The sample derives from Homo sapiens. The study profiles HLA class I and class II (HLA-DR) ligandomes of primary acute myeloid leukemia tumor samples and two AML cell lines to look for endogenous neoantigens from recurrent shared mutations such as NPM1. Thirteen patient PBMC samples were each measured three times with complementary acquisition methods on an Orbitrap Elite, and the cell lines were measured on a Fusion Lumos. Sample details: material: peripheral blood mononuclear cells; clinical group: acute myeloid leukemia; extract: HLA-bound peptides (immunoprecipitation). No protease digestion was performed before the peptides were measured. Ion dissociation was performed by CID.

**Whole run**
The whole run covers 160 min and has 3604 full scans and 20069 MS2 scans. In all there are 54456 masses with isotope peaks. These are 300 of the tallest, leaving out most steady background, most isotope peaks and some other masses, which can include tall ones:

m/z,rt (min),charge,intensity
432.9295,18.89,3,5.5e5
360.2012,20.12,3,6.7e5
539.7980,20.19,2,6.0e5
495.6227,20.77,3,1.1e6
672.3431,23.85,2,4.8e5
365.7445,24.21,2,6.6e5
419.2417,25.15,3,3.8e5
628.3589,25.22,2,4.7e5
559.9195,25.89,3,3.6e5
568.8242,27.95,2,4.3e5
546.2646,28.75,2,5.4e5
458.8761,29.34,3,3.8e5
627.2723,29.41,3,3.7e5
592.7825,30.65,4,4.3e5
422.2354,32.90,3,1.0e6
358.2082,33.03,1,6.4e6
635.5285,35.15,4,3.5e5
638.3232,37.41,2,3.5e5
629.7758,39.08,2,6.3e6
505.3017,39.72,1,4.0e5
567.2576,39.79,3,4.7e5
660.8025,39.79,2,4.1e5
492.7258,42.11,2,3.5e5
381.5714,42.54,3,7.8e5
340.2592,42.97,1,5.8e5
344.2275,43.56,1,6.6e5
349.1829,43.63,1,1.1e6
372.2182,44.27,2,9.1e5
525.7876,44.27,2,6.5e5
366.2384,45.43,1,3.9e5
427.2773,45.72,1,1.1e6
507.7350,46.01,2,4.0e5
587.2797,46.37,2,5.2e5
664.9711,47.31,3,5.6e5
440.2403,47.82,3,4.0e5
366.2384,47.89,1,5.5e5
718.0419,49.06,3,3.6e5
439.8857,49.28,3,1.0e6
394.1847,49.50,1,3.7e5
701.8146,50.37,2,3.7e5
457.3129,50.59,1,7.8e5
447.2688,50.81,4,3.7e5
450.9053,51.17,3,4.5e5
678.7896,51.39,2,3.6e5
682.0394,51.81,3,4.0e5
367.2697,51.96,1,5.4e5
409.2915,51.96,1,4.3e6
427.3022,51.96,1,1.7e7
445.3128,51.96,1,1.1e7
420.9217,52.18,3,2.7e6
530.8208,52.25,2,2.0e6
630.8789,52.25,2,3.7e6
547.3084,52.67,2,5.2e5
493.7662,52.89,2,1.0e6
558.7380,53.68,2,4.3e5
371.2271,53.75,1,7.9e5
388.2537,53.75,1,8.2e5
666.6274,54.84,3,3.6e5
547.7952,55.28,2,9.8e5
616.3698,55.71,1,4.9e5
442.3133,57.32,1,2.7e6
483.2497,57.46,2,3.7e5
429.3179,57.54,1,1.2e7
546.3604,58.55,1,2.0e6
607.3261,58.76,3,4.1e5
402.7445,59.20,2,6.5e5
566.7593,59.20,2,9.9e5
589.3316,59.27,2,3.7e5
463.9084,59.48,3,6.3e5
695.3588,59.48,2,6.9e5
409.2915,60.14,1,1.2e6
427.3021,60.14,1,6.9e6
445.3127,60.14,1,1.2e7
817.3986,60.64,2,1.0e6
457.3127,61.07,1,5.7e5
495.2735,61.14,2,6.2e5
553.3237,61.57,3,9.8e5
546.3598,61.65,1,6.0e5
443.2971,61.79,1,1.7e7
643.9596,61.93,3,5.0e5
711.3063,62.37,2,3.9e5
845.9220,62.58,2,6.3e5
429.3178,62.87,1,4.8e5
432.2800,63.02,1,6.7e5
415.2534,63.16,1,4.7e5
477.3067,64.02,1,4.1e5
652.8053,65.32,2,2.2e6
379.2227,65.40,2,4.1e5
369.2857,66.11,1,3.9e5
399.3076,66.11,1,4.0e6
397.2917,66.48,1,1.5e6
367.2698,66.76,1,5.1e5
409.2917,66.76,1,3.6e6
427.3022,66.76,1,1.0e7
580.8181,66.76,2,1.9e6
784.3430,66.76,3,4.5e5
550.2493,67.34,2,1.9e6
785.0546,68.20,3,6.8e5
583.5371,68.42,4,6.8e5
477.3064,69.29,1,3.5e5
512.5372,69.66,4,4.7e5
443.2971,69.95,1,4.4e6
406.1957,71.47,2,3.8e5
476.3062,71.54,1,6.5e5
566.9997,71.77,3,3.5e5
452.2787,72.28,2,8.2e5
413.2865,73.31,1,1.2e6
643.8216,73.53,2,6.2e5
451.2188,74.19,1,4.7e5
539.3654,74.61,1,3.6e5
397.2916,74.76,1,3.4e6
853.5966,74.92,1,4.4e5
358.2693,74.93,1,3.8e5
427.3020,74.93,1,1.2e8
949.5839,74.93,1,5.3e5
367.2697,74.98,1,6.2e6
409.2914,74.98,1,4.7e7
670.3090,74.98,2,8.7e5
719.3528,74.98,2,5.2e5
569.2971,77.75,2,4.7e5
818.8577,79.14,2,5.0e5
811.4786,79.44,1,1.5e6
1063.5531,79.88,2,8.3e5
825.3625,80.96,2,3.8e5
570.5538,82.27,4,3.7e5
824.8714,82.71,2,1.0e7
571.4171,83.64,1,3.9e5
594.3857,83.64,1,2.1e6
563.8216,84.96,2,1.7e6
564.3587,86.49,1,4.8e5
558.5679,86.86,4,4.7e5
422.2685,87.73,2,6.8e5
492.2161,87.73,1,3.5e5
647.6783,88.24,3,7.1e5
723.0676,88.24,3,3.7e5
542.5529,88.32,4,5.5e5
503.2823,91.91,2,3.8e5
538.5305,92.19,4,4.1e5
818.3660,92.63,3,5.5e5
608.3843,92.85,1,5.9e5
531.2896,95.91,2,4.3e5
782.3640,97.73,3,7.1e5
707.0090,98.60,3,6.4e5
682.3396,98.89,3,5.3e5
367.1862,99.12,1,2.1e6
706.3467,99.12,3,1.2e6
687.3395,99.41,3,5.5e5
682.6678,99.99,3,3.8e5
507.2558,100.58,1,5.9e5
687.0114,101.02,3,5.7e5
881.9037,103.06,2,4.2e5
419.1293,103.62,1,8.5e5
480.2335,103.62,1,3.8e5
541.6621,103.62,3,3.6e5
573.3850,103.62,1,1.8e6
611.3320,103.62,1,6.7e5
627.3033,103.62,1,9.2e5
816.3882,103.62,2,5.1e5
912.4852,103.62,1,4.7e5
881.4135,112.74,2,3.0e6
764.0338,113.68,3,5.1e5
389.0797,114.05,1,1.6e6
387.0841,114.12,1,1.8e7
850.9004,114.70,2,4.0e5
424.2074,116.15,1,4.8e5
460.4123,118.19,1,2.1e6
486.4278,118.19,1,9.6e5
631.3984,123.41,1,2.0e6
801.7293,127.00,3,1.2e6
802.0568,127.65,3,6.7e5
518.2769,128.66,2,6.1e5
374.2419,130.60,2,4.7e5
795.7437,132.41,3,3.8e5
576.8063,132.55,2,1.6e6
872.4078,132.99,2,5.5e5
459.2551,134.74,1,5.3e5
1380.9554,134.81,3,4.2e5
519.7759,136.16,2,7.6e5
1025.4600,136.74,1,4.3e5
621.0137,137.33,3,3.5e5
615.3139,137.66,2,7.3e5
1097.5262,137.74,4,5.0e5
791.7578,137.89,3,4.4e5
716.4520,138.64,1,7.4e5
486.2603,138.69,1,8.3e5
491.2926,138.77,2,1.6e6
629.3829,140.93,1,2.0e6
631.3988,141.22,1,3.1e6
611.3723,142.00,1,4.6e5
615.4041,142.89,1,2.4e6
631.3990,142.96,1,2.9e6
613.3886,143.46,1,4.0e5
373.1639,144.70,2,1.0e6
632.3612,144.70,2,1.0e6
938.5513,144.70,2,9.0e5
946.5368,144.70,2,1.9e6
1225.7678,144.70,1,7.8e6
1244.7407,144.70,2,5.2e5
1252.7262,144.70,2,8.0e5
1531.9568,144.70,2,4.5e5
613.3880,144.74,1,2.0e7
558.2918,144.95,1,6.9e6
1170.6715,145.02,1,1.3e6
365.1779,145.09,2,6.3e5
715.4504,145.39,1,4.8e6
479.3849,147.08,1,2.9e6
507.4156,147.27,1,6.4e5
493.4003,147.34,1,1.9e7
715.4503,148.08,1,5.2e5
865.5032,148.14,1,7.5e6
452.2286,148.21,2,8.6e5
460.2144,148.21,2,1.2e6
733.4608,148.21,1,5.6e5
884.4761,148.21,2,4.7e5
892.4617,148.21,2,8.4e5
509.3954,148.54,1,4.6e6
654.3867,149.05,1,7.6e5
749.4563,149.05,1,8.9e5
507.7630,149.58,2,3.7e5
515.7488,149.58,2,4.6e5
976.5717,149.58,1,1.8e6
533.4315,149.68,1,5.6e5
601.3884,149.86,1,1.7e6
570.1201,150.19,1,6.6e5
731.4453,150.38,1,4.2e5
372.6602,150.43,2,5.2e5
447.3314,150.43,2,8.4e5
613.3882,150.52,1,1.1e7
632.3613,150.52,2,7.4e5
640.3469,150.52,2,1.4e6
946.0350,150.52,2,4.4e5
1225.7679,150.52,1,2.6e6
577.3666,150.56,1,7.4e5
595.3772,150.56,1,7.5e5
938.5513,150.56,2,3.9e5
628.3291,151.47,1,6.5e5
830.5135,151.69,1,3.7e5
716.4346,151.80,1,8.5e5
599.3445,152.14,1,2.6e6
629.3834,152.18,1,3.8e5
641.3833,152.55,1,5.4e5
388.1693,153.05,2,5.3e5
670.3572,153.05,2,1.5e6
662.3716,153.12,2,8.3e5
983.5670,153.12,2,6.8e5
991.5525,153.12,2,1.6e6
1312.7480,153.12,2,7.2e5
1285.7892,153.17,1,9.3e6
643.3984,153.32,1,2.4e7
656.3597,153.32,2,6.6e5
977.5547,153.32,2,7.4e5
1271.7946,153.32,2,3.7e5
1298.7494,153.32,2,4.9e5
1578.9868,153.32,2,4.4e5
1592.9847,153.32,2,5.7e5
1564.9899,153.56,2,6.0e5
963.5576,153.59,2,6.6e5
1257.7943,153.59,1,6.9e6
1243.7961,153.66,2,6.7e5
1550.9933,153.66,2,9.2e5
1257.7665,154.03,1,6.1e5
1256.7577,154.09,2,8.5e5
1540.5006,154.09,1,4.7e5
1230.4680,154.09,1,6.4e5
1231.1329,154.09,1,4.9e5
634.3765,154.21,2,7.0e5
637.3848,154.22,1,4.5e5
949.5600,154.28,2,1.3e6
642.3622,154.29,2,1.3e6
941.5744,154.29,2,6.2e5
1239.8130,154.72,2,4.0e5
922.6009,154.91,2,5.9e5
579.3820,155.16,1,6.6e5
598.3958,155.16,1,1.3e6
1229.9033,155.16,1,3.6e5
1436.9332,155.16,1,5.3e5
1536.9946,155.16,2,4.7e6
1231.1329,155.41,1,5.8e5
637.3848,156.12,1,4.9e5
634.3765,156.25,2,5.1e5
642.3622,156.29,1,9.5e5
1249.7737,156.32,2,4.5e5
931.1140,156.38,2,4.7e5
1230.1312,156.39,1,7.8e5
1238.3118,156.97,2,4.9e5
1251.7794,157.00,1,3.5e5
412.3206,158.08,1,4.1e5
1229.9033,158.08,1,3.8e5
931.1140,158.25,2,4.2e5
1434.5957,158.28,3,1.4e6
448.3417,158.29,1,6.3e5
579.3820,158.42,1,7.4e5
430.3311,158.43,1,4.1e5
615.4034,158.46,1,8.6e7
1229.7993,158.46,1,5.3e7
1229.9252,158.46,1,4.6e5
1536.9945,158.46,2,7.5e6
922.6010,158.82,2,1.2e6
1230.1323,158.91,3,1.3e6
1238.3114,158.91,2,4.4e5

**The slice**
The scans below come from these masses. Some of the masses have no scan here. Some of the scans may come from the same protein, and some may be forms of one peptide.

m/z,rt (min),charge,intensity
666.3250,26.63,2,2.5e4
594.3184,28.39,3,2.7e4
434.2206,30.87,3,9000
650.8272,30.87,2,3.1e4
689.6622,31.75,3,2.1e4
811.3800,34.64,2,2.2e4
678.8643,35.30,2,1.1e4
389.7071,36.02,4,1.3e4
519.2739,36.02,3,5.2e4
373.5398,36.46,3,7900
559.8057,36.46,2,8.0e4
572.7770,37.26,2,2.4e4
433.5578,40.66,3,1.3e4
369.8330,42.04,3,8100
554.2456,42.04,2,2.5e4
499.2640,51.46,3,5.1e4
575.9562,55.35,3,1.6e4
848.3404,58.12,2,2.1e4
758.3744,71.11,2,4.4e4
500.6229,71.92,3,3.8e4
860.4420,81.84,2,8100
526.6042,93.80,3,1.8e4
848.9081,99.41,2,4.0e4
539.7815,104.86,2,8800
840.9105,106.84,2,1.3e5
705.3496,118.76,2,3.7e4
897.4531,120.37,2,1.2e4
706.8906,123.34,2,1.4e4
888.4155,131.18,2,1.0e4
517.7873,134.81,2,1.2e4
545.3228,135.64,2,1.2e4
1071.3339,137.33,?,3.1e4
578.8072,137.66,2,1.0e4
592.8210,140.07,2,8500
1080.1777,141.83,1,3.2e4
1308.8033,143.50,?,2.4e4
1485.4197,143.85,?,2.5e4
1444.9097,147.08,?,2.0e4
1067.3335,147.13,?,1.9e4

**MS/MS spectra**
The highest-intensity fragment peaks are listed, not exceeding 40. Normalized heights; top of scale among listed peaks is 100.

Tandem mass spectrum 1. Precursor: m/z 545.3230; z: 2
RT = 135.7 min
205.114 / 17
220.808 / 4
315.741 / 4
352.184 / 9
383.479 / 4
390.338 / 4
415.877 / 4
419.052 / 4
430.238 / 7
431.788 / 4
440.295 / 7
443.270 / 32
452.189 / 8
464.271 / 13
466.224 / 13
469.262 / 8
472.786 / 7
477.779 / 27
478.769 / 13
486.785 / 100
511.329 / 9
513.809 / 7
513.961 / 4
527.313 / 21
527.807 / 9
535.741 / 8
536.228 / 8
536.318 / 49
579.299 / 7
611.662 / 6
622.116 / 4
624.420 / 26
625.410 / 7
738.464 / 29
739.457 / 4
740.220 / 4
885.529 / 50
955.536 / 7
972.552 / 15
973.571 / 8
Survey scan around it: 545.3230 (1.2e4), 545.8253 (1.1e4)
Proposed sequence: RLGLALNFSV (0.99)
Protein: 14-3-3 protein beta/alpha (YWHAB, P31946) (or a close relative)
Peak labels:
y3	352.18
b4	440.30
b8^2	443.27
y4	466.22
b9-H2O^2	477.78
b9^2	486.79
b5	511.33
p-H2O^2	536.32
b6	624.42
b7	738.46
b8	885.53
b9-NH3	955.54
b9	972.55

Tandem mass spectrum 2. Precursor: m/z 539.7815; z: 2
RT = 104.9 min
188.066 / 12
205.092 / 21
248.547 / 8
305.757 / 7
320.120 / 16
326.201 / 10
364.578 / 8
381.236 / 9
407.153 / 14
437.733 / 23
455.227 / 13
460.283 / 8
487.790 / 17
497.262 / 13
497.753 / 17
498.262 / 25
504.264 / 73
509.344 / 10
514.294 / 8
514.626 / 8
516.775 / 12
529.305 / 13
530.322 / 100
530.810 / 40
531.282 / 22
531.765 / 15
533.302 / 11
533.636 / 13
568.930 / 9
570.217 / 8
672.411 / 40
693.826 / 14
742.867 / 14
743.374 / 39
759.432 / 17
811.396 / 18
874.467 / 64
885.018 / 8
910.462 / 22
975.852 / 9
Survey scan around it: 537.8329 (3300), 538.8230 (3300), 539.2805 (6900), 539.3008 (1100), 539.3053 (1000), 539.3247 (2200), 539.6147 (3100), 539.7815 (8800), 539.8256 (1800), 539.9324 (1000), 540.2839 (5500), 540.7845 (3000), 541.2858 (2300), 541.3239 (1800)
Proposed sequence: APVKLYSDW (0.99)
Protein: Protein-arginine deiminase type-4 (PADI4, Q9UM07)
Peak labels:
y2	320.12
y3	407.15
b8^2	437.73
y8^2	504.26
b5	509.34
y4	570.22
b6	672.41
b7	759.43
y6	811.40
b8	874.47
y7	910.46

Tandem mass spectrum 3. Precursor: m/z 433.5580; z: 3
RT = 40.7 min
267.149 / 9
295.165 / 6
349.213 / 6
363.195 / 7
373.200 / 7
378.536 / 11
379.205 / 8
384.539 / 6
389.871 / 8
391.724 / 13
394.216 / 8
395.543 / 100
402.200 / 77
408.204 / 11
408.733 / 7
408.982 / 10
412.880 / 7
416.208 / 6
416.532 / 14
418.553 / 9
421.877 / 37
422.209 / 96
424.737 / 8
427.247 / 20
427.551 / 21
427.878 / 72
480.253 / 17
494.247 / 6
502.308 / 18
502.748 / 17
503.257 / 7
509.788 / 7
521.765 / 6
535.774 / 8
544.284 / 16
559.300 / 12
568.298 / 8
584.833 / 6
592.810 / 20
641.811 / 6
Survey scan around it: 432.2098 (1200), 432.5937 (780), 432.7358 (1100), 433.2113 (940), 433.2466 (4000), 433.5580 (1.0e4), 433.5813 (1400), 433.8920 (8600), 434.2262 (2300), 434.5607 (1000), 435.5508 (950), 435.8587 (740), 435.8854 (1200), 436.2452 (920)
Proposed sequence: NPQTARQAHLY (0.99)
Protein: Pyruvate kinase PKM (PKM, P14618)
Peak labels:
y2	295.17
y6^2	394.22
y10^3	395.54
p-H2O^3	427.55
p-NH3^3	427.88
y8^2	480.25
b9-NH3^2	494.25
b9^2	502.75
y4	503.26
y9-NH3^2	535.77
y9^2	544.28
b10^2	559.30
y10^2	592.81

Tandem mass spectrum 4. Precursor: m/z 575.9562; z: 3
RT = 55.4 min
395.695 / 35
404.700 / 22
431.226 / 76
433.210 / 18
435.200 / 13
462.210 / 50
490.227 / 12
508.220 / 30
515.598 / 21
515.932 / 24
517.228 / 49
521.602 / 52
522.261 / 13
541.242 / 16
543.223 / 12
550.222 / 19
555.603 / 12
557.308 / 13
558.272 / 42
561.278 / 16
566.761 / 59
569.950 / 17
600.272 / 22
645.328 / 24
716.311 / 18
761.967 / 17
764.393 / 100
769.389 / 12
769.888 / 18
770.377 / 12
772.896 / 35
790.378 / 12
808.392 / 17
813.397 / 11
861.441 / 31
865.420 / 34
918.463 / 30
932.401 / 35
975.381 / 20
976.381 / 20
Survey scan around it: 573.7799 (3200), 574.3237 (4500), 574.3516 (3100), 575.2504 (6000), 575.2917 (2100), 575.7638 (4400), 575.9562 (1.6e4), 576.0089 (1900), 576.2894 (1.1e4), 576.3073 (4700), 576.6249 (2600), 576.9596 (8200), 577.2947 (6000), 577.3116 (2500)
Proposed sequence: TSGRDKYGPPVRTEY (0.99)
Protein: Serine/arginine-rich splicing factor 6 (SRSF6, Q13247)
Peak labels:
b7-H2O^2	395.70
b7^2	404.70
y7^2	431.23
b8^2	433.21
b5	517.23
p-H2O^3	569.95
b6	645.33
y6	764.39
y13^2	769.39
y13^2+i	769.89
b14^2	772.90
b7-H2O	790.38
b7	808.39
y7	861.44
b8	865.42
y8	918.46

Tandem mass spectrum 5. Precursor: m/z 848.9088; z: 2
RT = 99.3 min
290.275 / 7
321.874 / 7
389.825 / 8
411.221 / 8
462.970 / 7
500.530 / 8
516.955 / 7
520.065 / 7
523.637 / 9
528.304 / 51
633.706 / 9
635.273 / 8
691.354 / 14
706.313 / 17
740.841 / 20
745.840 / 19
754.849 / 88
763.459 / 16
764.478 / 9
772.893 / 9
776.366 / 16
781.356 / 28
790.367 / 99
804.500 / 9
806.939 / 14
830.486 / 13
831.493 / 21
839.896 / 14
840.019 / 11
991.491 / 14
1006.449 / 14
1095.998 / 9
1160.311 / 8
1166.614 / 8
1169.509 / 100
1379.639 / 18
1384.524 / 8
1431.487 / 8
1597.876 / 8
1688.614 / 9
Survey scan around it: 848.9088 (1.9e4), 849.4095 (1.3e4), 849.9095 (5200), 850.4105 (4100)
Proposed sequence: M[Oxidation]LSGETAKGDYPLEAV (0.90)
Protein: Pyruvate kinase PKM (PKM, P14618)
Peak labels:
int PLEA	411.22
y5	528.30
b6	635.27
y6	691.35
b7	706.31
b14-H2O^2	745.84
b14^2	754.85
b15-H2O^2	781.36
b15^2	790.37
p-H2O^2	839.90
y9	991.49
b10	1006.45
b11	1169.51
b13	1379.64

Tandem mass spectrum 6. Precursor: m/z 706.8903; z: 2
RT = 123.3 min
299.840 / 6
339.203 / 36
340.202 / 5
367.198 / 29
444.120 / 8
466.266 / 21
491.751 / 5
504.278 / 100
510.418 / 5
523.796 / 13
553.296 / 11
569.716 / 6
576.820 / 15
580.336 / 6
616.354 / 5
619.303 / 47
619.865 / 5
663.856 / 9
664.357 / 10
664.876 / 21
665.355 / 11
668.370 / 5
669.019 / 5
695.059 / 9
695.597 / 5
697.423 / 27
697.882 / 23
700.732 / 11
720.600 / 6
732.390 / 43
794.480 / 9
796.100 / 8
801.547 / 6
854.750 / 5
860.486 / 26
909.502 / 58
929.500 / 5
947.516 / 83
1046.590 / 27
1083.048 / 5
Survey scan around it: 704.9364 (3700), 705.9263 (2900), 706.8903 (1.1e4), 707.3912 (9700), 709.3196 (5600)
Proposed sequence: [Gln->pyro-Glu]-QAAIVSKIDSRLE (0.99)
Protein: Caldesmon (CALD1, Q05682)
Peak labels:
a4	339.20
b4	367.20
b5	466.27
y4	504.28
y9^2	523.80
b6	553.30
b11^2	576.82
y10^2	580.34
y5	619.30
b7-NH3	664.36
p-H2O^2	697.88
y6	732.39
b8	794.48
y7	860.49
b9	909.50
y8-H2O	929.50
y8	947.52
y9	1046.59

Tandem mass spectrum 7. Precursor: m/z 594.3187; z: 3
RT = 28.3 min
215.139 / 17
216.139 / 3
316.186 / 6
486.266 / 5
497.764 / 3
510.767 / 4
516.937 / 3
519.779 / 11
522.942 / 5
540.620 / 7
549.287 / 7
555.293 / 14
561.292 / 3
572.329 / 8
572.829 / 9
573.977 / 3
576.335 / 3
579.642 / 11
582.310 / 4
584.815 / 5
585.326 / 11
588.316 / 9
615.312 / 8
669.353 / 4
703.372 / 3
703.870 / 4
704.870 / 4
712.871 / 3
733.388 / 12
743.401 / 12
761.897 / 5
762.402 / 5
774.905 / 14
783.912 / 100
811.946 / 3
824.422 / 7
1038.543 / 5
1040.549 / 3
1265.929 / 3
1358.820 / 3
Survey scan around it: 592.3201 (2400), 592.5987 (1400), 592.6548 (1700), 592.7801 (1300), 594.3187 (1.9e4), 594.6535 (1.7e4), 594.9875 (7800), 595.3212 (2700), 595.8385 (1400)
Proposed sequence: SAAKQEKPAEKPAETPV (0.99)
Protein: UV excision repair protein RAD23 homolog B (RAD23B, P54727)
Peak labels:
y2	215.14
y3	316.19
b5	486.27
y10-H2O^2	510.77
y10^2	519.78
b11^2	584.82
p-H2O^3	588.32
b6	615.31
y13-H2O^2	703.37
y13-NH3^2	703.87
b14^2	733.39
b7	743.40
b15-H2O^2	774.91
b15^2	783.91
y15^2	811.95
y10	1038.54
b10	1040.55

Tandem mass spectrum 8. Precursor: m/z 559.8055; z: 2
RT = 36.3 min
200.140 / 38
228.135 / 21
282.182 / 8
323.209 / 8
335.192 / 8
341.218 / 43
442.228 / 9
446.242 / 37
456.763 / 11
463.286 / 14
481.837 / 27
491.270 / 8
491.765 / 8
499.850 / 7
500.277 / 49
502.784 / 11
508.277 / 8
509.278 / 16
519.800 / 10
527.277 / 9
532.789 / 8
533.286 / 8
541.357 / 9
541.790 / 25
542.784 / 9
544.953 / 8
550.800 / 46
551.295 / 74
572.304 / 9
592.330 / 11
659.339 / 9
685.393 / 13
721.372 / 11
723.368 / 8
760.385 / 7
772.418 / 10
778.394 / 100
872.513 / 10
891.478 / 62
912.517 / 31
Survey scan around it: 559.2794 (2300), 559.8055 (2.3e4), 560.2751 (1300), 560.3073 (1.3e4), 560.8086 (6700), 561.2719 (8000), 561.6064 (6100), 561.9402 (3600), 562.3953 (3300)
Proposed sequence: NLLGEEKKST (0.99)
Protein: Receptor expression-enhancing protein 5 (REEP5, Q00765)
Peak labels:
a2	200.14
b2	228.14
b3-H2O	323.21
y3	335.19
b3	341.22
y8^2	446.24
b8^2	456.76
y4	463.29
b9-H2O^2	491.27
b9-NH3^2	491.77
b9^2	500.28
y9^2	502.78
b5	527.28
p-H2O^2	550.80
p-NH3^2	551.30
y5	592.33
y6	721.37
y7-H2O	760.39
y7	778.39
y8	891.48
b8	912.52

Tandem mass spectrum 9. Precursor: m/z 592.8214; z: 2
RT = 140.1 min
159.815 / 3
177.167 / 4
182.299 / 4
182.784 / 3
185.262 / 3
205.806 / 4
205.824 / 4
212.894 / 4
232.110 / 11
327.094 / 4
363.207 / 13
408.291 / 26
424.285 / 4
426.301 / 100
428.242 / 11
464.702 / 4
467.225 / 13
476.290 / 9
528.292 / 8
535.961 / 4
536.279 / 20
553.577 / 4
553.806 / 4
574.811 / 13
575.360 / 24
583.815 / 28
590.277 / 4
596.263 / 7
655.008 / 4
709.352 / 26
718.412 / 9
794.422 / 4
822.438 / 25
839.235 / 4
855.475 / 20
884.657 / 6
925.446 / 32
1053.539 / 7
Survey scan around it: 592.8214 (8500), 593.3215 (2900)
Proposed sequence: [Acetyl]-STVHEILCKL (0.99)
Protein: Annexin A2 (ANXA2, P07355) (or a close relative)
Peak labels:
int CK	232.11
y3	363.21
y7^2	428.24
b4	467.23
y4	476.29
p-H2O^2	583.82
b5	596.26
b6	709.35
y6	718.41
b7	822.44
y7	855.48
b8	925.45
b9	1053.54

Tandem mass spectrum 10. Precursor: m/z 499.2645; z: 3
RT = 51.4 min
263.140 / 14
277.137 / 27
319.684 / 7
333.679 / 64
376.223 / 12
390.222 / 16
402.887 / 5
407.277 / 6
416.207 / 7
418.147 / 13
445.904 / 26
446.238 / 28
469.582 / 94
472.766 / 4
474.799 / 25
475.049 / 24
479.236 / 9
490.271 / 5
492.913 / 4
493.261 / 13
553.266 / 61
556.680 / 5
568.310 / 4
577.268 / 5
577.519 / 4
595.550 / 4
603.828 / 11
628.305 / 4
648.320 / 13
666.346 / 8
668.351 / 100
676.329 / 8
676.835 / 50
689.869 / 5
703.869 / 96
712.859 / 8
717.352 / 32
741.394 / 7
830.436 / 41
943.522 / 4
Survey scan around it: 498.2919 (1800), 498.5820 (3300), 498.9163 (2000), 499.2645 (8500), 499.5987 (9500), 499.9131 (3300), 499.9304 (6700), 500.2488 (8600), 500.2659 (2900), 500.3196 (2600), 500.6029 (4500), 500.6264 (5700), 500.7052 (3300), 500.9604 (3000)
Proposed sequence: RMQHLIAREAEAA (0.99)
Protein: Pyruvate kinase PKM (PKM, P14618)
Peak labels:
b4^2	277.14
b5^2	333.68
b6^2	390.22
b3	416.21
p-H2O^3	493.26
b4	553.27
b9^2	568.31
b10^2	603.83
y6-H2O	628.31
b5	666.35
b11^2	668.35
b12^2	703.87
y7	717.35
y8	830.44
y9	943.52

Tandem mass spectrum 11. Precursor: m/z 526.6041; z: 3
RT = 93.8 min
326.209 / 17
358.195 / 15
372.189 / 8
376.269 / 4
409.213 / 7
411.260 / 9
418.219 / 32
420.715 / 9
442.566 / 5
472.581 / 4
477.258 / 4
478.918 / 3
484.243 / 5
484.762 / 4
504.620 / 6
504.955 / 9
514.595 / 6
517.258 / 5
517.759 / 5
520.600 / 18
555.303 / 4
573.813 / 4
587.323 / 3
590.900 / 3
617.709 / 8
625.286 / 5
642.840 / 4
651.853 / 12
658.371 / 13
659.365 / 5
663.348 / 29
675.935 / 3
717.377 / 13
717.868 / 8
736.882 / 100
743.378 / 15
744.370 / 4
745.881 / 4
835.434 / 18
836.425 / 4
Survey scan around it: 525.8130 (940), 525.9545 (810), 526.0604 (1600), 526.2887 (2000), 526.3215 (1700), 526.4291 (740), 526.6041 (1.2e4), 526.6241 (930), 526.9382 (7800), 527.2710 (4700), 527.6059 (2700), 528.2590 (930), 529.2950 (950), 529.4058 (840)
Proposed sequence: SGMEKPLPLRTDFS (0.99)
Protein: Stimulator of interferon genes protein (STING1, Q86WV6)
Peak labels:
b7^2	372.19
y7-H2O^2	409.21
y7^2	418.22
b8^2	420.72
b9^2	477.26
p-H2O^3	520.60
b10^2	555.30
y5	625.29
y11-H2O^2	642.84
y11^2	651.85
b12^2	663.35
y12^2	717.38
b13^2	736.88
b7	743.38
y13^2	745.88
y7	835.43

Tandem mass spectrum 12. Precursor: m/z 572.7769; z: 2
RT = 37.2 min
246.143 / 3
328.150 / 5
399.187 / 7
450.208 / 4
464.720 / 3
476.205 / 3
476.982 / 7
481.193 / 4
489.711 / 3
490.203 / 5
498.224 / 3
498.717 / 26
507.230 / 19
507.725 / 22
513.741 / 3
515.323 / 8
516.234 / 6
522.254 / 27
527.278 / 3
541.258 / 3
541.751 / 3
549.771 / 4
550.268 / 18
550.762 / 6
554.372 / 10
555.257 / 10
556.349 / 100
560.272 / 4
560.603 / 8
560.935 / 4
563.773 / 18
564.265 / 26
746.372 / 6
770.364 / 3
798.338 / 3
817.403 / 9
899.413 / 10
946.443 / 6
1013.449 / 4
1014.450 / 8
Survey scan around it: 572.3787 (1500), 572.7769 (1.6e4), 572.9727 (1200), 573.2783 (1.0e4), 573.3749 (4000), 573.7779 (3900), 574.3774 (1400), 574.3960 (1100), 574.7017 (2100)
Proposed sequence: TPEAKENENI (0.99)
Protein: Bridging integrator 2 (BIN2, Q9UBW5)
Peak labels:
y2	246.14
b3	328.15
b4	399.19
b8^2	450.21
y8-H2O^2	464.72
b9-H2O^2	498.22
b9-NH3^2	498.72
b9^2	507.23
y9-NH3^2	513.74
y9^2	522.25
b5	527.28
p-H2O^2	563.77
p-NH3^2	564.27
y6	746.37
b7	770.36
y7	817.40
b8	899.41
y8	946.44
b9	1013.45

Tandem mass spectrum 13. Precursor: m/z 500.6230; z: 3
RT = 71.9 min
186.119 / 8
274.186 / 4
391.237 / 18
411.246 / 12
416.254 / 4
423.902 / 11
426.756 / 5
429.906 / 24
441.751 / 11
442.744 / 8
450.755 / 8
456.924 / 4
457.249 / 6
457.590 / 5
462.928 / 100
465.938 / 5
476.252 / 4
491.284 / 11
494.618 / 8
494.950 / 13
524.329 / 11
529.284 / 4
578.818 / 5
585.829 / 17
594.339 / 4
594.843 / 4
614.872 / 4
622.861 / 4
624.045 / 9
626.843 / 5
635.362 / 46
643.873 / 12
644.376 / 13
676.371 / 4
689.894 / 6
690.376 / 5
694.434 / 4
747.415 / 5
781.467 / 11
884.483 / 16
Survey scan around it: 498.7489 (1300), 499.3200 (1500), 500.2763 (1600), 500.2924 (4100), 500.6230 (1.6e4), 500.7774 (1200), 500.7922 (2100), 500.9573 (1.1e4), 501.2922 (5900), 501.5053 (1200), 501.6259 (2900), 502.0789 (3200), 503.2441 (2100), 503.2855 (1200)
Proposed sequence: NVVGARRSSWRVI (0.90)
Protein: 14-3-3 protein beta/alpha (YWHAB, P31946) (or a close relative)
Peak labels:
p-H2O^3	494.62
p-NH3^3	494.95
int SWRV	529.28
y10-NH3^2	585.83
y10^2	594.34
y10^2+i	594.84
b11-NH3^2	626.84
b11^2	635.36
y11^2	643.87
y11^2+i	644.38
b12-NH3^2	676.37
y6	747.42

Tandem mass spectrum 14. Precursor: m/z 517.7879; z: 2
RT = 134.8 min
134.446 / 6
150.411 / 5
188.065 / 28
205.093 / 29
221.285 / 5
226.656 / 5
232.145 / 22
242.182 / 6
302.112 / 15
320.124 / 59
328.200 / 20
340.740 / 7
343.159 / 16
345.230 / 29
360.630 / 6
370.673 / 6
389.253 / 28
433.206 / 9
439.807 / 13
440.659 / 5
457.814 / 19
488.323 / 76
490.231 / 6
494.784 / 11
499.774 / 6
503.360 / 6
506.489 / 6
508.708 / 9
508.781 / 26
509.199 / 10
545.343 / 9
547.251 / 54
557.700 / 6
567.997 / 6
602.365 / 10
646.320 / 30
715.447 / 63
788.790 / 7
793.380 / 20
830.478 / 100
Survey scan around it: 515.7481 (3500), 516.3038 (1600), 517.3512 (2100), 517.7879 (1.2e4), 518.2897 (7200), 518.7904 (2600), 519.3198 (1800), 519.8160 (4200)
Proposed sequence: KLFVGGLDW (0.99)
Protein: DAZ-associated protein 1 (DAZAP1, Q96EP5)
Peak labels:
y1	205.09
b2	242.18
y2-H2O	302.11
y2	320.12
int GGLD	343.16
b3	389.25
y3	433.21
b4	488.32
y4	490.23
p-H2O^2	508.78
b5	545.34
y5	547.25
b6	602.37
y6	646.32
b7	715.45
y7	793.38
b8	830.48

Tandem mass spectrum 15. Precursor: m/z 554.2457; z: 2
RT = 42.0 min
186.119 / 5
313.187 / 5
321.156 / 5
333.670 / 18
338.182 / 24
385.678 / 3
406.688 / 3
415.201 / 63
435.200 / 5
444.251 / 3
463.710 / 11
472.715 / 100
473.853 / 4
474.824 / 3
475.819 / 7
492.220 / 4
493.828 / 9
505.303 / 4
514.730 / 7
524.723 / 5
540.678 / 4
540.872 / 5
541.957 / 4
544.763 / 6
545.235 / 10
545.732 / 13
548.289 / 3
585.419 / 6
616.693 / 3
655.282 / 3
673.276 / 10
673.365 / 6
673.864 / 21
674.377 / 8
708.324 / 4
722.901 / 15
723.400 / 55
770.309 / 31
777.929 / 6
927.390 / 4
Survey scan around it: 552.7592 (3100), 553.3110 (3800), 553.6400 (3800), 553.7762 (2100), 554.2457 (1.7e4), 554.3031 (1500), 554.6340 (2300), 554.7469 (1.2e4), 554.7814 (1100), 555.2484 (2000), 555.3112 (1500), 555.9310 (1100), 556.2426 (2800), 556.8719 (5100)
Proposed sequence: YDRGYDRY (0.99)
Protein: Transformer-2 protein homolog alpha (TRA2A, Q13595)
Peak labels:
y2-NH3	321.16
y2	338.18
y6-NH3^2	406.69
y6^2	415.20
b3	435.20
b7^2	463.71
y7^2	472.72
b4	492.22
p-NH3^2	545.73
b5	655.28
b6	770.31
y7-NH3	927.39

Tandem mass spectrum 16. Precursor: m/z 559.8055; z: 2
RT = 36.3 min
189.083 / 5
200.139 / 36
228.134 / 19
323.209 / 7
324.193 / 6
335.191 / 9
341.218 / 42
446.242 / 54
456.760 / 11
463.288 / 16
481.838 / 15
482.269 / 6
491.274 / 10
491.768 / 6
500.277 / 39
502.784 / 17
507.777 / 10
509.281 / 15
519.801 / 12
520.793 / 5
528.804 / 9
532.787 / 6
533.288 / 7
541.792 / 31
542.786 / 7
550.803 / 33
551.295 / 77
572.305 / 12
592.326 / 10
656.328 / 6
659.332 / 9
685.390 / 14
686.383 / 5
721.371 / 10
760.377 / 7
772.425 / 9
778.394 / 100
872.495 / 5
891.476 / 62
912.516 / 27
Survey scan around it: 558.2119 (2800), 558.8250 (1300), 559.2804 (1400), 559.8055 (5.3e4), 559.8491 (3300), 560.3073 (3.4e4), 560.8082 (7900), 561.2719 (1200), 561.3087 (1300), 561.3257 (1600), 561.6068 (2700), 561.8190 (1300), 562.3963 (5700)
Same precursor as scan 8 and at about the same time. Shared peaks include scan 8's y3, y4, y5, y6, y7, y8, y8^2 and y9^2.
Proposed sequence: NLLGEEKKST (0.99)
Protein: Receptor expression-enhancing protein 5 (REEP5, Q00765)
Peak labels:
a2	200.14
b2	228.13
b3-H2O	323.21
b3-NH3	324.19
y3	335.19
b3	341.22
y8^2	446.24
b8^2	456.76
y4	463.29
b9-H2O^2	491.27
b9-NH3^2	491.77
b9^2	500.28
y9^2	502.78
p-H2O^2	550.80
p-NH3^2	551.30
y5	592.33
b6	656.33
y6	721.37
y7-H2O	760.38
y7	778.39
y8	891.48
b8	912.52

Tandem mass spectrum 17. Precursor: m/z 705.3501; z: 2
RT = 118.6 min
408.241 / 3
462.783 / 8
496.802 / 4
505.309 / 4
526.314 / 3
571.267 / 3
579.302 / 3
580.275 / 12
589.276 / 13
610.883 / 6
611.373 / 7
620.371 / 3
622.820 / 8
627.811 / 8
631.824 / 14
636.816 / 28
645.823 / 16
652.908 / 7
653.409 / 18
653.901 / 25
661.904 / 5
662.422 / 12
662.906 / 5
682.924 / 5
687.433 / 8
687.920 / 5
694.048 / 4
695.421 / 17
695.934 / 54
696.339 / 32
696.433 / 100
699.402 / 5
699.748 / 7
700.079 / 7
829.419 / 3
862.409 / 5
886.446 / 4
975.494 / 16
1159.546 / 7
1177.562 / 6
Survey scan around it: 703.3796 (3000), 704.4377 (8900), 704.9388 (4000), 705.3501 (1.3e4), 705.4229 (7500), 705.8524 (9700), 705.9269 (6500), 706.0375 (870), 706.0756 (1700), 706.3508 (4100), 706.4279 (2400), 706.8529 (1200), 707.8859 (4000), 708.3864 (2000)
Proposed sequence: ATSMRDSLIDSLT (0.90)
Protein: Eukaryotic translation initiation factor 6 (EIF6, P56537)
Peak labels:
b11-H2O^2	580.28
b11^2	589.28
b12-H2O^2	636.82
b12^2	645.82
b8	862.41
b9	975.49
b11-H2O	1159.55
b11	1177.56

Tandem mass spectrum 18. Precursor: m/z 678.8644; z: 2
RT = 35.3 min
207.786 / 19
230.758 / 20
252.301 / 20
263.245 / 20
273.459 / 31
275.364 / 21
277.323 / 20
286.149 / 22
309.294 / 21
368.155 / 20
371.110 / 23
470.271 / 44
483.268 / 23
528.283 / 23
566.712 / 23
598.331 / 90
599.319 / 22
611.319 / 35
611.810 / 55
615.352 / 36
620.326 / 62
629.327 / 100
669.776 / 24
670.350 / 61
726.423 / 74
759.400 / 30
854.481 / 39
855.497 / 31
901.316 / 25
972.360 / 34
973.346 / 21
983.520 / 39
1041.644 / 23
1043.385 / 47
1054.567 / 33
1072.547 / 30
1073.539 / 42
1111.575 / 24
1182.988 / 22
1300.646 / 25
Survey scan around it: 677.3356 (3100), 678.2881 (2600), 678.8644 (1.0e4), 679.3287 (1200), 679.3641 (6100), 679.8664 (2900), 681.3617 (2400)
Proposed sequence: REALQKGAEAGQV (0.99)
Protein: Signal transducer and activator of transcription 6 (STAT6, P42226)
Peak labels:
b2	286.15
b4	470.27
b9-H2O^2	483.27
b5	598.33
b12-H2O^2	611.32
b12-NH3^2	611.81
b12^2	620.33
p-NH3^2	670.35
b6	726.42
y8	759.40
b8	854.48
b9	983.52
b10	1054.57
b11	1111.58

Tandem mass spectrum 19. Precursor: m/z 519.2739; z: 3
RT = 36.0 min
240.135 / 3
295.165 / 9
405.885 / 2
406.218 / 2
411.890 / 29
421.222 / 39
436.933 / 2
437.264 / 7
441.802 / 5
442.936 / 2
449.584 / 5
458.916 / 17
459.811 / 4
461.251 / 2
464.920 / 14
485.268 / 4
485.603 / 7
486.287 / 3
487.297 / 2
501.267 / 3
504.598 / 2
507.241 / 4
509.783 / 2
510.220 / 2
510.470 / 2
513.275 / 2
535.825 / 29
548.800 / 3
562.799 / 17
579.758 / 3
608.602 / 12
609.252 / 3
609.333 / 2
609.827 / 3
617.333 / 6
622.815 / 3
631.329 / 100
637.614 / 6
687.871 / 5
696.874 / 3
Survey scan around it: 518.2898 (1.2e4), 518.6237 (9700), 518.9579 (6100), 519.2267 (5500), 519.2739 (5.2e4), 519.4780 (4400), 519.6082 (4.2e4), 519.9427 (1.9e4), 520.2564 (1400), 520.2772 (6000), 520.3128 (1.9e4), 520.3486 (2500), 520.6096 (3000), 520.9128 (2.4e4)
Proposed sequence: TRNPQTARQAHLY (0.90)
Protein: Pyruvate kinase PKM (PKM, P14618)
Peak labels:
y2	295.17
y7-NH3^2	421.22
p-H2O^3	513.28
b10^2	562.80
b11-NH3^2	622.82
y5	631.33
b12^2	687.87

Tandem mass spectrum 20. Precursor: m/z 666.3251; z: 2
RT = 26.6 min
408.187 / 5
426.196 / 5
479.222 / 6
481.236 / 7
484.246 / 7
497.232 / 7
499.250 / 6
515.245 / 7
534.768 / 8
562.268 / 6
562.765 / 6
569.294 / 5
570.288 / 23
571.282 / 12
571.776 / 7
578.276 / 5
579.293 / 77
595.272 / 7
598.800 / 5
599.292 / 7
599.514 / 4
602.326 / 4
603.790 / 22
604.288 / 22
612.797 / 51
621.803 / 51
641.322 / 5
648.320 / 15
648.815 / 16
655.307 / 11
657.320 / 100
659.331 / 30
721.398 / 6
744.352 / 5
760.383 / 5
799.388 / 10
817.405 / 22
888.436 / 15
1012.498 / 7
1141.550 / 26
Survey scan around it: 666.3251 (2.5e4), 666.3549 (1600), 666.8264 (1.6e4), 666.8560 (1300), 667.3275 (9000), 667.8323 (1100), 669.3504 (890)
Proposed sequence: SSPTAAGTPNKETA (0.99)
Protein: Caldesmon (CALD1, Q05682)
Peak labels:
b5-H2O	426.20
b6-H2O	497.23
int PTAAGT	499.25
b6	515.25
b12-H2O^2	562.27
b12-NH3^2	562.77
y12-H2O^2	570.29
b12^2	571.28
y12^2	579.29
b13-H2O^2	612.80
b13^2	621.80
y6-H2O	641.32
b8-H2O	655.31
p-H2O^2	657.32
y6	659.33
y7	760.38
y8-H2O	799.39
y8	817.41
y9	888.44
b11	1012.50
b12	1141.55

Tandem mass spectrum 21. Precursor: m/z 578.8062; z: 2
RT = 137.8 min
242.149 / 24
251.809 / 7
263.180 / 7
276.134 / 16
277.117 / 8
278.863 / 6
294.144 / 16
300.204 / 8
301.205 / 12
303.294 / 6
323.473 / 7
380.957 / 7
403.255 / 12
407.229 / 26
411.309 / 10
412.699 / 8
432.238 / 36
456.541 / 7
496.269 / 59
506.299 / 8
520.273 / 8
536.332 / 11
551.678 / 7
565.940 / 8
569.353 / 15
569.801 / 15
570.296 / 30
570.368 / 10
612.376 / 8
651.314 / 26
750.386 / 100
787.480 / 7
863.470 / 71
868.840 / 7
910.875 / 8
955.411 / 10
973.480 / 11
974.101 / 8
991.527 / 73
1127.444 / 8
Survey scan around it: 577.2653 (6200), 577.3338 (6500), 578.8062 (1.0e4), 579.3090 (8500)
Proposed sequence: KLYDMVLQF (0.99)
Protein: Negative elongation factor B (NELFB, Q8WX92)
Peak labels:
int LQ	242.15
y2-H2O	276.13
y2-NH3	277.12
y2	294.14
y3	407.23
b7^2	432.24
b8^2	496.27
y4	506.30
b4	520.27
p-H2O^2	569.80
p-NH3^2	570.30
b5	651.31
b6	750.39
b7	863.47
b8	991.53

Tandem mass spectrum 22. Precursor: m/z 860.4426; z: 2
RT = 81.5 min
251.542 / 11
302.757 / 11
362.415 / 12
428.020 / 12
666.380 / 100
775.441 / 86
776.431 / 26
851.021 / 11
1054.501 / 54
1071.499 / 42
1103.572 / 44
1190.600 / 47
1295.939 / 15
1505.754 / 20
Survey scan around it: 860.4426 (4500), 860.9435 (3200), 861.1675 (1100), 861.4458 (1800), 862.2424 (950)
Proposed sequence: TSLEVSPNPEPPEKPV (0.90)
Protein: Bridging integrator 2 (BIN2, Q9UBW5)
Peak labels:
y6	666.38
b10	1054.50
y10	1103.57
y11	1190.60
b14	1505.75

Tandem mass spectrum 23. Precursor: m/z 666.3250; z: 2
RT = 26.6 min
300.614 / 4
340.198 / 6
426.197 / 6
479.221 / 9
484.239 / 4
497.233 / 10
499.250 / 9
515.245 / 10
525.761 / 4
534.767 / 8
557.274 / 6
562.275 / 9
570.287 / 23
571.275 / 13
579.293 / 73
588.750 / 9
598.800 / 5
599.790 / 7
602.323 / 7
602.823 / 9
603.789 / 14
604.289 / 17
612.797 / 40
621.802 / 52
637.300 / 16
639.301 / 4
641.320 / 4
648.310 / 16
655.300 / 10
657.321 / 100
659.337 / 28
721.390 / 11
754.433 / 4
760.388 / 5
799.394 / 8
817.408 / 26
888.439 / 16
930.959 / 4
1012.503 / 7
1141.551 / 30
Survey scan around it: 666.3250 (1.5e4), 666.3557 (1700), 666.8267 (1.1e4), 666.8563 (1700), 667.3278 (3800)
Same precursor as scan 20 and at about the same time. The peaks in common include that scan's b12, b12^2, b13^2, y6, y7, y8, y9 and y12^2.
Proposed sequence: SSPTAAGTPNKETA (0.99)
Protein: Caldesmon (CALD1, Q05682)
Peak labels:
int PNK	340.20
b5-H2O	426.20
b6-H2O	497.23
int PTAAGT	499.25
b6	515.25
y5	562.28
y12-H2O^2	570.29
b12^2	571.28
y12^2	579.29
b13-H2O^2	612.80
b13^2	621.80
y6-H2O	641.32
b8-H2O	655.30
p-H2O^2	657.32
y6	659.34
y7	760.39
y8-H2O	799.39
y8	817.41
y9	888.44
b11	1012.50
b12	1141.55

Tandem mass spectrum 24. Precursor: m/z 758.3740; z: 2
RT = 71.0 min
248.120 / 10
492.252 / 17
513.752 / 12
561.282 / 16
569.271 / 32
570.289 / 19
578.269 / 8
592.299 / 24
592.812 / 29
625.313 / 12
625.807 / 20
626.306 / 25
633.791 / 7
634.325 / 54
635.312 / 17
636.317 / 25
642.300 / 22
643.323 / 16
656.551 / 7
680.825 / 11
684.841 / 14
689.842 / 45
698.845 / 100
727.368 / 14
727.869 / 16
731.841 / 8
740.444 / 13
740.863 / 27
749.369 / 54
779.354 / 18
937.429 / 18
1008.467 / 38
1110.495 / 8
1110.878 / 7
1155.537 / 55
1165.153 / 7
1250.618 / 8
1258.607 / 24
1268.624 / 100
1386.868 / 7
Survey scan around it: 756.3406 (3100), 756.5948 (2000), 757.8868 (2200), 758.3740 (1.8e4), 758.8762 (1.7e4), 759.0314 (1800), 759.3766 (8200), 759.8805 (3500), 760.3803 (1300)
Proposed sequence: [Acetyl]-SKPHSEAGTAFIQT (0.99)
Protein: Pyruvate kinase PKM (PKM, P14618)
Peak labels:
y2	248.12
b4	492.25
b5-H2O	561.28
b11-H2O^2	569.27
b11^2	578.27
b12-H2O^2	625.81
b12-NH3^2	626.31
y13-H2O^2	684.84
b13-H2O^2	689.84
b13^2	698.85
p-H2O^2	749.37
b7	779.35
b9	937.43
b10	1008.47
b11	1155.54
b12-H2O	1250.62
y12	1258.61
b12	1268.62

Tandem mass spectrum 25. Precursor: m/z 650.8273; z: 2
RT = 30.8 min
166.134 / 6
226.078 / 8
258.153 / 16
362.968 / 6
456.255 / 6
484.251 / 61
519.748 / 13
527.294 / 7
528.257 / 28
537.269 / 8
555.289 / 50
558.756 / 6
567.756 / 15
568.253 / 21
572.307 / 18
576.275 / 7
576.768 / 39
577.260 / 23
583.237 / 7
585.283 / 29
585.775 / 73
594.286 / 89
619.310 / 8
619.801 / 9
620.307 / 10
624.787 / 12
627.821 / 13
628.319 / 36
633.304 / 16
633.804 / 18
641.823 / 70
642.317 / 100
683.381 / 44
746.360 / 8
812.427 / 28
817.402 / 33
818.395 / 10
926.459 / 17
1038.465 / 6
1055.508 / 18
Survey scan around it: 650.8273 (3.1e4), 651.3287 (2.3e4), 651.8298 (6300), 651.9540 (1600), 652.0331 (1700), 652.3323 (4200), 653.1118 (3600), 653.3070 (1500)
Against scan 12, this peptide measures about 156.10 Da heavier. The peaks in common include that scan's y6 and y7. Moved by the same mass: that scan's b3 to 484.25 (b4 here), b4 to 555.29 (b5 here), b5 to 683.38 (b6 here), b7 to 926.46 (b8 here), b8 to 1055.51 (b9 here).
Proposed sequence: RTPEAKENENI (0.99)
Protein: Bridging integrator 2 (BIN2, Q9UBW5)
Peak labels:
b2	258.15
a4	456.26
b4	484.25
b9-NH3^2	519.75
a5	527.29
b9^2	528.26
b5-H2O	537.27
b5	555.29
b10-H2O^2	576.28
b10-NH3^2	576.77
b10^2	585.28
p-H2O^2	641.82
p-NH3^2	642.32
b6	683.38
y6	746.36
b7	812.43
y7	817.40
b8	926.46
b9-NH3	1038.47
b9	1055.51

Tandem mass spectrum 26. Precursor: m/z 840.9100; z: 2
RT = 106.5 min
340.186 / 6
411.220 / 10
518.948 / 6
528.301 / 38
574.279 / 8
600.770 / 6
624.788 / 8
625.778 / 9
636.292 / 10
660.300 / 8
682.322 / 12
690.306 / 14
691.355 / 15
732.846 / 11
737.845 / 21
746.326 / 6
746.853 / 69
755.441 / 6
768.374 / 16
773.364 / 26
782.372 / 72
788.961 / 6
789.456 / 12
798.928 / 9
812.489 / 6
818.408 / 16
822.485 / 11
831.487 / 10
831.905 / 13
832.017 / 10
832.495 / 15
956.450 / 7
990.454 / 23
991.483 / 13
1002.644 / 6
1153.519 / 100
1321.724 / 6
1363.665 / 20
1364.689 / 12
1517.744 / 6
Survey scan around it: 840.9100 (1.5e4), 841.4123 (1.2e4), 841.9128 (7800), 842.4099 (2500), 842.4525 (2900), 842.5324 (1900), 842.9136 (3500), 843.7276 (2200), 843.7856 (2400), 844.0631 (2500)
Compared with scan 5, the neutral mass is about 16.00 Da lighter. The peaks in common include scan 5's y5 and y6. Shifted by that mass, divided by the ion's charge: scan 5's b7 to 690.31, b10 to 990.45, b11 to 1153.52, b13 to 1363.67, b14^2 to 746.85.
Proposed sequence: MLSGETAKGDYPLEAV (0.99)
Protein: Pyruvate kinase PKM (PKM, P14618)
Peak labels:
int PLE	340.19
int PLEA	411.22
y5	528.30
b13^2	682.32
b7	690.31
y6	691.36
b14-H2O^2	737.85
b14^2	746.85
b15-H2O^2	773.36
b15^2	782.37
b8	818.41
p-H2O^2	831.91
b10	990.45
b11	1153.52
b13	1363.67

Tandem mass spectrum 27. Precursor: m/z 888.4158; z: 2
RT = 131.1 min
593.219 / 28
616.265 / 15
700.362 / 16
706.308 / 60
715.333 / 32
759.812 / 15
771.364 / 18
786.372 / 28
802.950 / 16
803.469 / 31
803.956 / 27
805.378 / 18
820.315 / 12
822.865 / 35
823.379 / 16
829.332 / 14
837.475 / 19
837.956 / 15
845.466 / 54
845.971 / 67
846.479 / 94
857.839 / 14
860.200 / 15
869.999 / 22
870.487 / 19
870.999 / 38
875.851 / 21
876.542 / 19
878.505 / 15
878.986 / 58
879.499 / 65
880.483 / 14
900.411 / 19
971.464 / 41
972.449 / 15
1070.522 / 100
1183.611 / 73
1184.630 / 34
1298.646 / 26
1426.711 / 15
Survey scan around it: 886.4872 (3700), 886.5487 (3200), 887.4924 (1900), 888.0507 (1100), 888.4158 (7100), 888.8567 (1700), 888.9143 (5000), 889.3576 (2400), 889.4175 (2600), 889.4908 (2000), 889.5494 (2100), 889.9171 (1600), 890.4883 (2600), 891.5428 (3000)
Proposed sequence: RAEGSDVANAVLDGADCI (0.99)
Protein: Pyruvate kinase PKM (PKM, P14618)
Peak labels:
y6	593.22
b6	616.27
y7	706.31
b7	715.33
b16^2	771.36
b8	786.37
y8	805.38
b17^2	822.87
b9	900.41
b10	971.46
y10-H2O	972.45
b11	1070.52
b12	1183.61
b13	1298.65
b15	1426.71

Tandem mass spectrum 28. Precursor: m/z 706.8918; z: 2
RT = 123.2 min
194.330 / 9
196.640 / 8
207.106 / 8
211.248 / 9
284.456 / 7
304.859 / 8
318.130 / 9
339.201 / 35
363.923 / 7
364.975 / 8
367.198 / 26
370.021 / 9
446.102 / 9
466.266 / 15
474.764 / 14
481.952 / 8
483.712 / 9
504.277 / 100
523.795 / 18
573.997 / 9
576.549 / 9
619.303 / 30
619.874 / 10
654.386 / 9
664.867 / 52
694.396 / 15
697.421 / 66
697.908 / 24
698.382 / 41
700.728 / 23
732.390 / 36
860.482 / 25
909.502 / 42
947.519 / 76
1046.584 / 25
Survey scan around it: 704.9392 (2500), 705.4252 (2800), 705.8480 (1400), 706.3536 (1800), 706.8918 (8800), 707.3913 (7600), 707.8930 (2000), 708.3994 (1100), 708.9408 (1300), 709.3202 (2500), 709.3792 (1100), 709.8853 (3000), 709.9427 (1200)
The same precursor as scan 6 and at about the same time. Shared peaks include scan 6's b9, y4, y5, y6, y7, y8, y9 and y9^2.
Proposed sequence: [Gln->pyro-Glu]-QAAIVSKIDSRLE (0.99)
Protein: Caldesmon (CALD1, Q05682)
Peak labels:
a4	339.20
b4	367.20
b5	466.27
y4	504.28
y9^2	523.80
y5	619.30
p-NH3^2	698.38
y6	732.39
y7	860.48
b9	909.50
y8	947.52
y9	1046.58

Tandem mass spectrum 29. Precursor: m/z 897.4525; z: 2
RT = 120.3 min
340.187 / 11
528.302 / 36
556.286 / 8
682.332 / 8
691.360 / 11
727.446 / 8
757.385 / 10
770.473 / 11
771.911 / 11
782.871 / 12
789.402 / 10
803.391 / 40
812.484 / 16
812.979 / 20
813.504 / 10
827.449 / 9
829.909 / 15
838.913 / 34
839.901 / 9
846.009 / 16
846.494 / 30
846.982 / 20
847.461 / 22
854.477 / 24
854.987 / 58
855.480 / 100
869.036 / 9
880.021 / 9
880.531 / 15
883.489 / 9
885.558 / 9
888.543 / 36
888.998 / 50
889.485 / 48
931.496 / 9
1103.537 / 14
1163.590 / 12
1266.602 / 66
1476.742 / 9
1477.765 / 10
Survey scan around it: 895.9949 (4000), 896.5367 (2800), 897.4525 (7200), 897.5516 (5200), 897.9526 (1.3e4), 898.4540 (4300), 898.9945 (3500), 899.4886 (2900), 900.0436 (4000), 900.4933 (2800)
Relative to scan 26, this peptide measures about 113.09 Da heavier. Recurring here: that scan's y5 and y6. Shifted by that mass: that scan's b7 to 803.39 (b8 here), b8 to 931.50 (b9 here), b10 to 1103.54 (b11 here), b11 to 1266.60 (b12 here), b13 to 1476.74 (b14 here).
Proposed sequence: IMLSGETAKGDYPLEAV (0.99)
Protein: Pyruvate kinase PKM (PKM, P14618)
Peak labels:
int PLE	340.19
y5	528.30
b13^2	682.33
y6	691.36
b8	803.39
b16-H2O^2	829.91
b16^2	838.91
b9	931.50
b11	1103.54
y11	1163.59
b12	1266.60
b14	1476.74

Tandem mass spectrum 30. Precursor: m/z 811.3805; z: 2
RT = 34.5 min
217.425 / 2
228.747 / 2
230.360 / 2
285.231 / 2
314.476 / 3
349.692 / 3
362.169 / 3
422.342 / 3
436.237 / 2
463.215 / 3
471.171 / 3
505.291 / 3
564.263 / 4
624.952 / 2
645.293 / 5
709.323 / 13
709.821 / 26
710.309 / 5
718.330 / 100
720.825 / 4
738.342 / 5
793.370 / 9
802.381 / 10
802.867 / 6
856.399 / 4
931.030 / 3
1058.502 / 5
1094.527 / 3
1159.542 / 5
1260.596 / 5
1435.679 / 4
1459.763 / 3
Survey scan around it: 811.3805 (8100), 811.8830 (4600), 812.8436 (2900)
Proposed sequence: SVPDEEAKTTTTNTQ (0.99)
Protein: Caldesmon (CALD1, Q05682)
Peak labels:
y3	362.17
y4	463.22
int PDEE	471.17
y5	564.26
y13-H2O^2	709.32
y13-NH3^2	709.82
b7-H2O	710.31
y13^2	718.33
b14^2	738.34
p-H2O^2	802.38
p-NH3^2	802.87
b8	856.40
b10	1058.50
y10	1094.53
b11	1159.54
b12	1260.60
y13	1435.68

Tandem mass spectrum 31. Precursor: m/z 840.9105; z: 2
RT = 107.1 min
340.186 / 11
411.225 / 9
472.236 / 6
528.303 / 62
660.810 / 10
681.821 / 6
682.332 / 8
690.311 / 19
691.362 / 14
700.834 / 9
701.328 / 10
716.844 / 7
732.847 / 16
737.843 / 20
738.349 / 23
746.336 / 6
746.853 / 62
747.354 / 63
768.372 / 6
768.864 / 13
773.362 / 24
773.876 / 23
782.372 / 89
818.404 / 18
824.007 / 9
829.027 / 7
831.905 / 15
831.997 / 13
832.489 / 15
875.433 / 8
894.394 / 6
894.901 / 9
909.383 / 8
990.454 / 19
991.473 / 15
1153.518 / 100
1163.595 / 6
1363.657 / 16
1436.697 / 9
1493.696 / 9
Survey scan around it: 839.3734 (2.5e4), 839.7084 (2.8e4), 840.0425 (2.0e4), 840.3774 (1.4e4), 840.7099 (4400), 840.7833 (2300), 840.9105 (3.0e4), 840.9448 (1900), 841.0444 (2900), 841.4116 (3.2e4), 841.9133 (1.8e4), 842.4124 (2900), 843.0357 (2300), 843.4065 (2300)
The same precursor as scan 26. Recurring here: scan 26's b10, b11, b13, b13^2, b14^2, b15^2, y5 and y6.
Proposed sequence: MLSGETAKGDYPLEAV (0.99)
Protein: Pyruvate kinase PKM (PKM, P14618)
Peak labels:
int PLE	340.19
int PLEA	411.23
y5	528.30
b13^2	682.33
b7	690.31
y6	691.36
b14-H2O^2	737.84
b14-H2O^2+i	738.35
b14^2	746.85
b14^2+i	747.35
b15-H2O^2	773.36
b15^2	782.37
b8	818.40
p-H2O^2	831.91
b9	875.43
b10	990.45
b11	1153.52
y11	1163.60
b13	1363.66
y14	1436.70

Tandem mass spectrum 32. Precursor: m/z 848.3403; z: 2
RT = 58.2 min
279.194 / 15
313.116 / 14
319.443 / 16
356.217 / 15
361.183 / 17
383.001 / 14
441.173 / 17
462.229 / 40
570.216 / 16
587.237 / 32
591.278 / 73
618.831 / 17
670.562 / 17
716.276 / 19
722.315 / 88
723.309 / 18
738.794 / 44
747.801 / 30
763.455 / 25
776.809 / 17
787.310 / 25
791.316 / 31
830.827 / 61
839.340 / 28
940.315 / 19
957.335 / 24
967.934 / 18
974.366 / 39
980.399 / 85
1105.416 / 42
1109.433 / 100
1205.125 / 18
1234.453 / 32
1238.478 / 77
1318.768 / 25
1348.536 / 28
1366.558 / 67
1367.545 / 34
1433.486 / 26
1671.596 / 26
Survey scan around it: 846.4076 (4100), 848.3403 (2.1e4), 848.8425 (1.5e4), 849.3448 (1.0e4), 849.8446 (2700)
Proposed sequence: NSQQEEEEMETDAR (0.99)
Protein: Splicing factor 3B subunit 2 (SF3B2, Q13435)
Peak labels:
b3-NH3	313.12
y3	361.18
b4-NH3	441.17
y4	462.23
b5-NH3	570.22
b5	587.24
y5	591.28
b6	716.28
y6	722.32
y12-H2O^2	738.79
y12^2	747.80
y13^2	791.32
p-H2O^2	839.34
b8-NH3	957.34
b8	974.37
y8	980.40
b9	1105.42
y9	1109.43
b10	1234.45
y10	1238.48
y11-H2O	1348.54
y11	1366.56
b12-NH3	1433.49

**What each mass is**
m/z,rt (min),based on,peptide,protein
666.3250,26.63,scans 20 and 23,SSPTAAGTPNKETA,CALD1
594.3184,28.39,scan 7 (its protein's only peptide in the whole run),SAAKQEKPAEKPAETPV,RAD23B (rests on one peptide)
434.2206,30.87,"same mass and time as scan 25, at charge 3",RTPEAKENENI,BIN2
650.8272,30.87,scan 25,RTPEAKENENI,BIN2
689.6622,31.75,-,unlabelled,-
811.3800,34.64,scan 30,SVPDEEAKTTTTNTQ,CALD1
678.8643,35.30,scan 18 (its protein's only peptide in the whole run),REALQKGAEAGQV,STAT6 (rests on one peptide)
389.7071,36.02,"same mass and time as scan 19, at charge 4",TRNPQTARQAHLY,PKM
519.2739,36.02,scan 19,TRNPQTARQAHLY,PKM
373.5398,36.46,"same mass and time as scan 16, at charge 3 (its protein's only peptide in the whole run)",NLLGEEKKST,REEP5 (rests on one peptide)
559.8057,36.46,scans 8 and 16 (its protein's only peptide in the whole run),NLLGEEKKST,REEP5 (rests on one peptide)
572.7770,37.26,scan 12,TPEAKENENI,BIN2
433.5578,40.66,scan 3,NPQTARQAHLY,PKM
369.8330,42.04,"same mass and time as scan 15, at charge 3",YDRGYDRY,TRA2A
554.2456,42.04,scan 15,YDRGYDRY,TRA2A
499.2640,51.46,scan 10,RMQHLIAREAEAA,PKM
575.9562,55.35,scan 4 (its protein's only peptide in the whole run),TSGRDKYGPPVRTEY,SRSF6 (rests on one peptide)
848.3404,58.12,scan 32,NSQQEEEEMETDAR,SF3B2
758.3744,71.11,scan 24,[Acetyl]-SKPHSEAGTAFIQT,PKM
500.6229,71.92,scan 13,NVVGARRSSWRVI,YWHAB (or a close relative)
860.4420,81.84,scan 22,TSLEVSPNPEPPEKPV,BIN2
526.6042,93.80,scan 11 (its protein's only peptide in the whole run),SGMEKPLPLRTDFS,STING1 (rests on one peptide)
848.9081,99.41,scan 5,M[Oxidation]LSGETAKGDYPLEAV,PKM
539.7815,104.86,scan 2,APVKLYSDW,PADI4
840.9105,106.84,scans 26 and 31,MLSGETAKGDYPLEAV,PKM
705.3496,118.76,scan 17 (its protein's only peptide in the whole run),ATSMRDSLIDSLT,EIF6 (rests on one peptide)
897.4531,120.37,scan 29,IMLSGETAKGDYPLEAV,PKM
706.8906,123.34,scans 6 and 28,[Gln->pyro-Glu]-QAAIVSKIDSRLE,CALD1
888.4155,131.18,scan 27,RAEGSDVANAVLDGADCI,PKM
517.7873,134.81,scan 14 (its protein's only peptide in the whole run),KLFVGGLDW,DAZAP1 (rests on one peptide)
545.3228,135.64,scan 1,RLGLALNFSV,YWHAB (or a close relative)
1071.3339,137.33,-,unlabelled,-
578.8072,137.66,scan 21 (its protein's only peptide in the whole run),KLYDMVLQF,NELFB (rests on one peptide)
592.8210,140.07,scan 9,[Acetyl]-STVHEILCKL,ANXA2 (or a close relative)
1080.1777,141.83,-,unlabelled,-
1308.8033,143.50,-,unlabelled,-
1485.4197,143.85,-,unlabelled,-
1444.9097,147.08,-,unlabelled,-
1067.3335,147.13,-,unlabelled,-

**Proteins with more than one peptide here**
- Scans 1 and 13: 2 peptides of 14-3-3 protein beta/alpha (YWHAB, P31946). These scans cover residues 52-64 and 169-178 of its 246 residues. Each could also come from a close relative.
- Scans 3, 5, 10, 19, 24, 26, 27, 29 and 31: 7 peptides of Pyruvate kinase PKM (PKM, P14618). These scans cover residues 2-15, 342-388 and 454-466 of its 531 residues.
- Scans 6, 20, 23, 28 and 30: 3 peptides of Caldesmon (CALD1, Q05682). These scans cover residues 73-87, 668-680 and 723-736 of its 793 residues.
- Scans 12, 22 and 25: 3 peptides of Bridging integrator 2 (BIN2, Q9UBW5). These scans cover residues 461-487 of its 565 residues.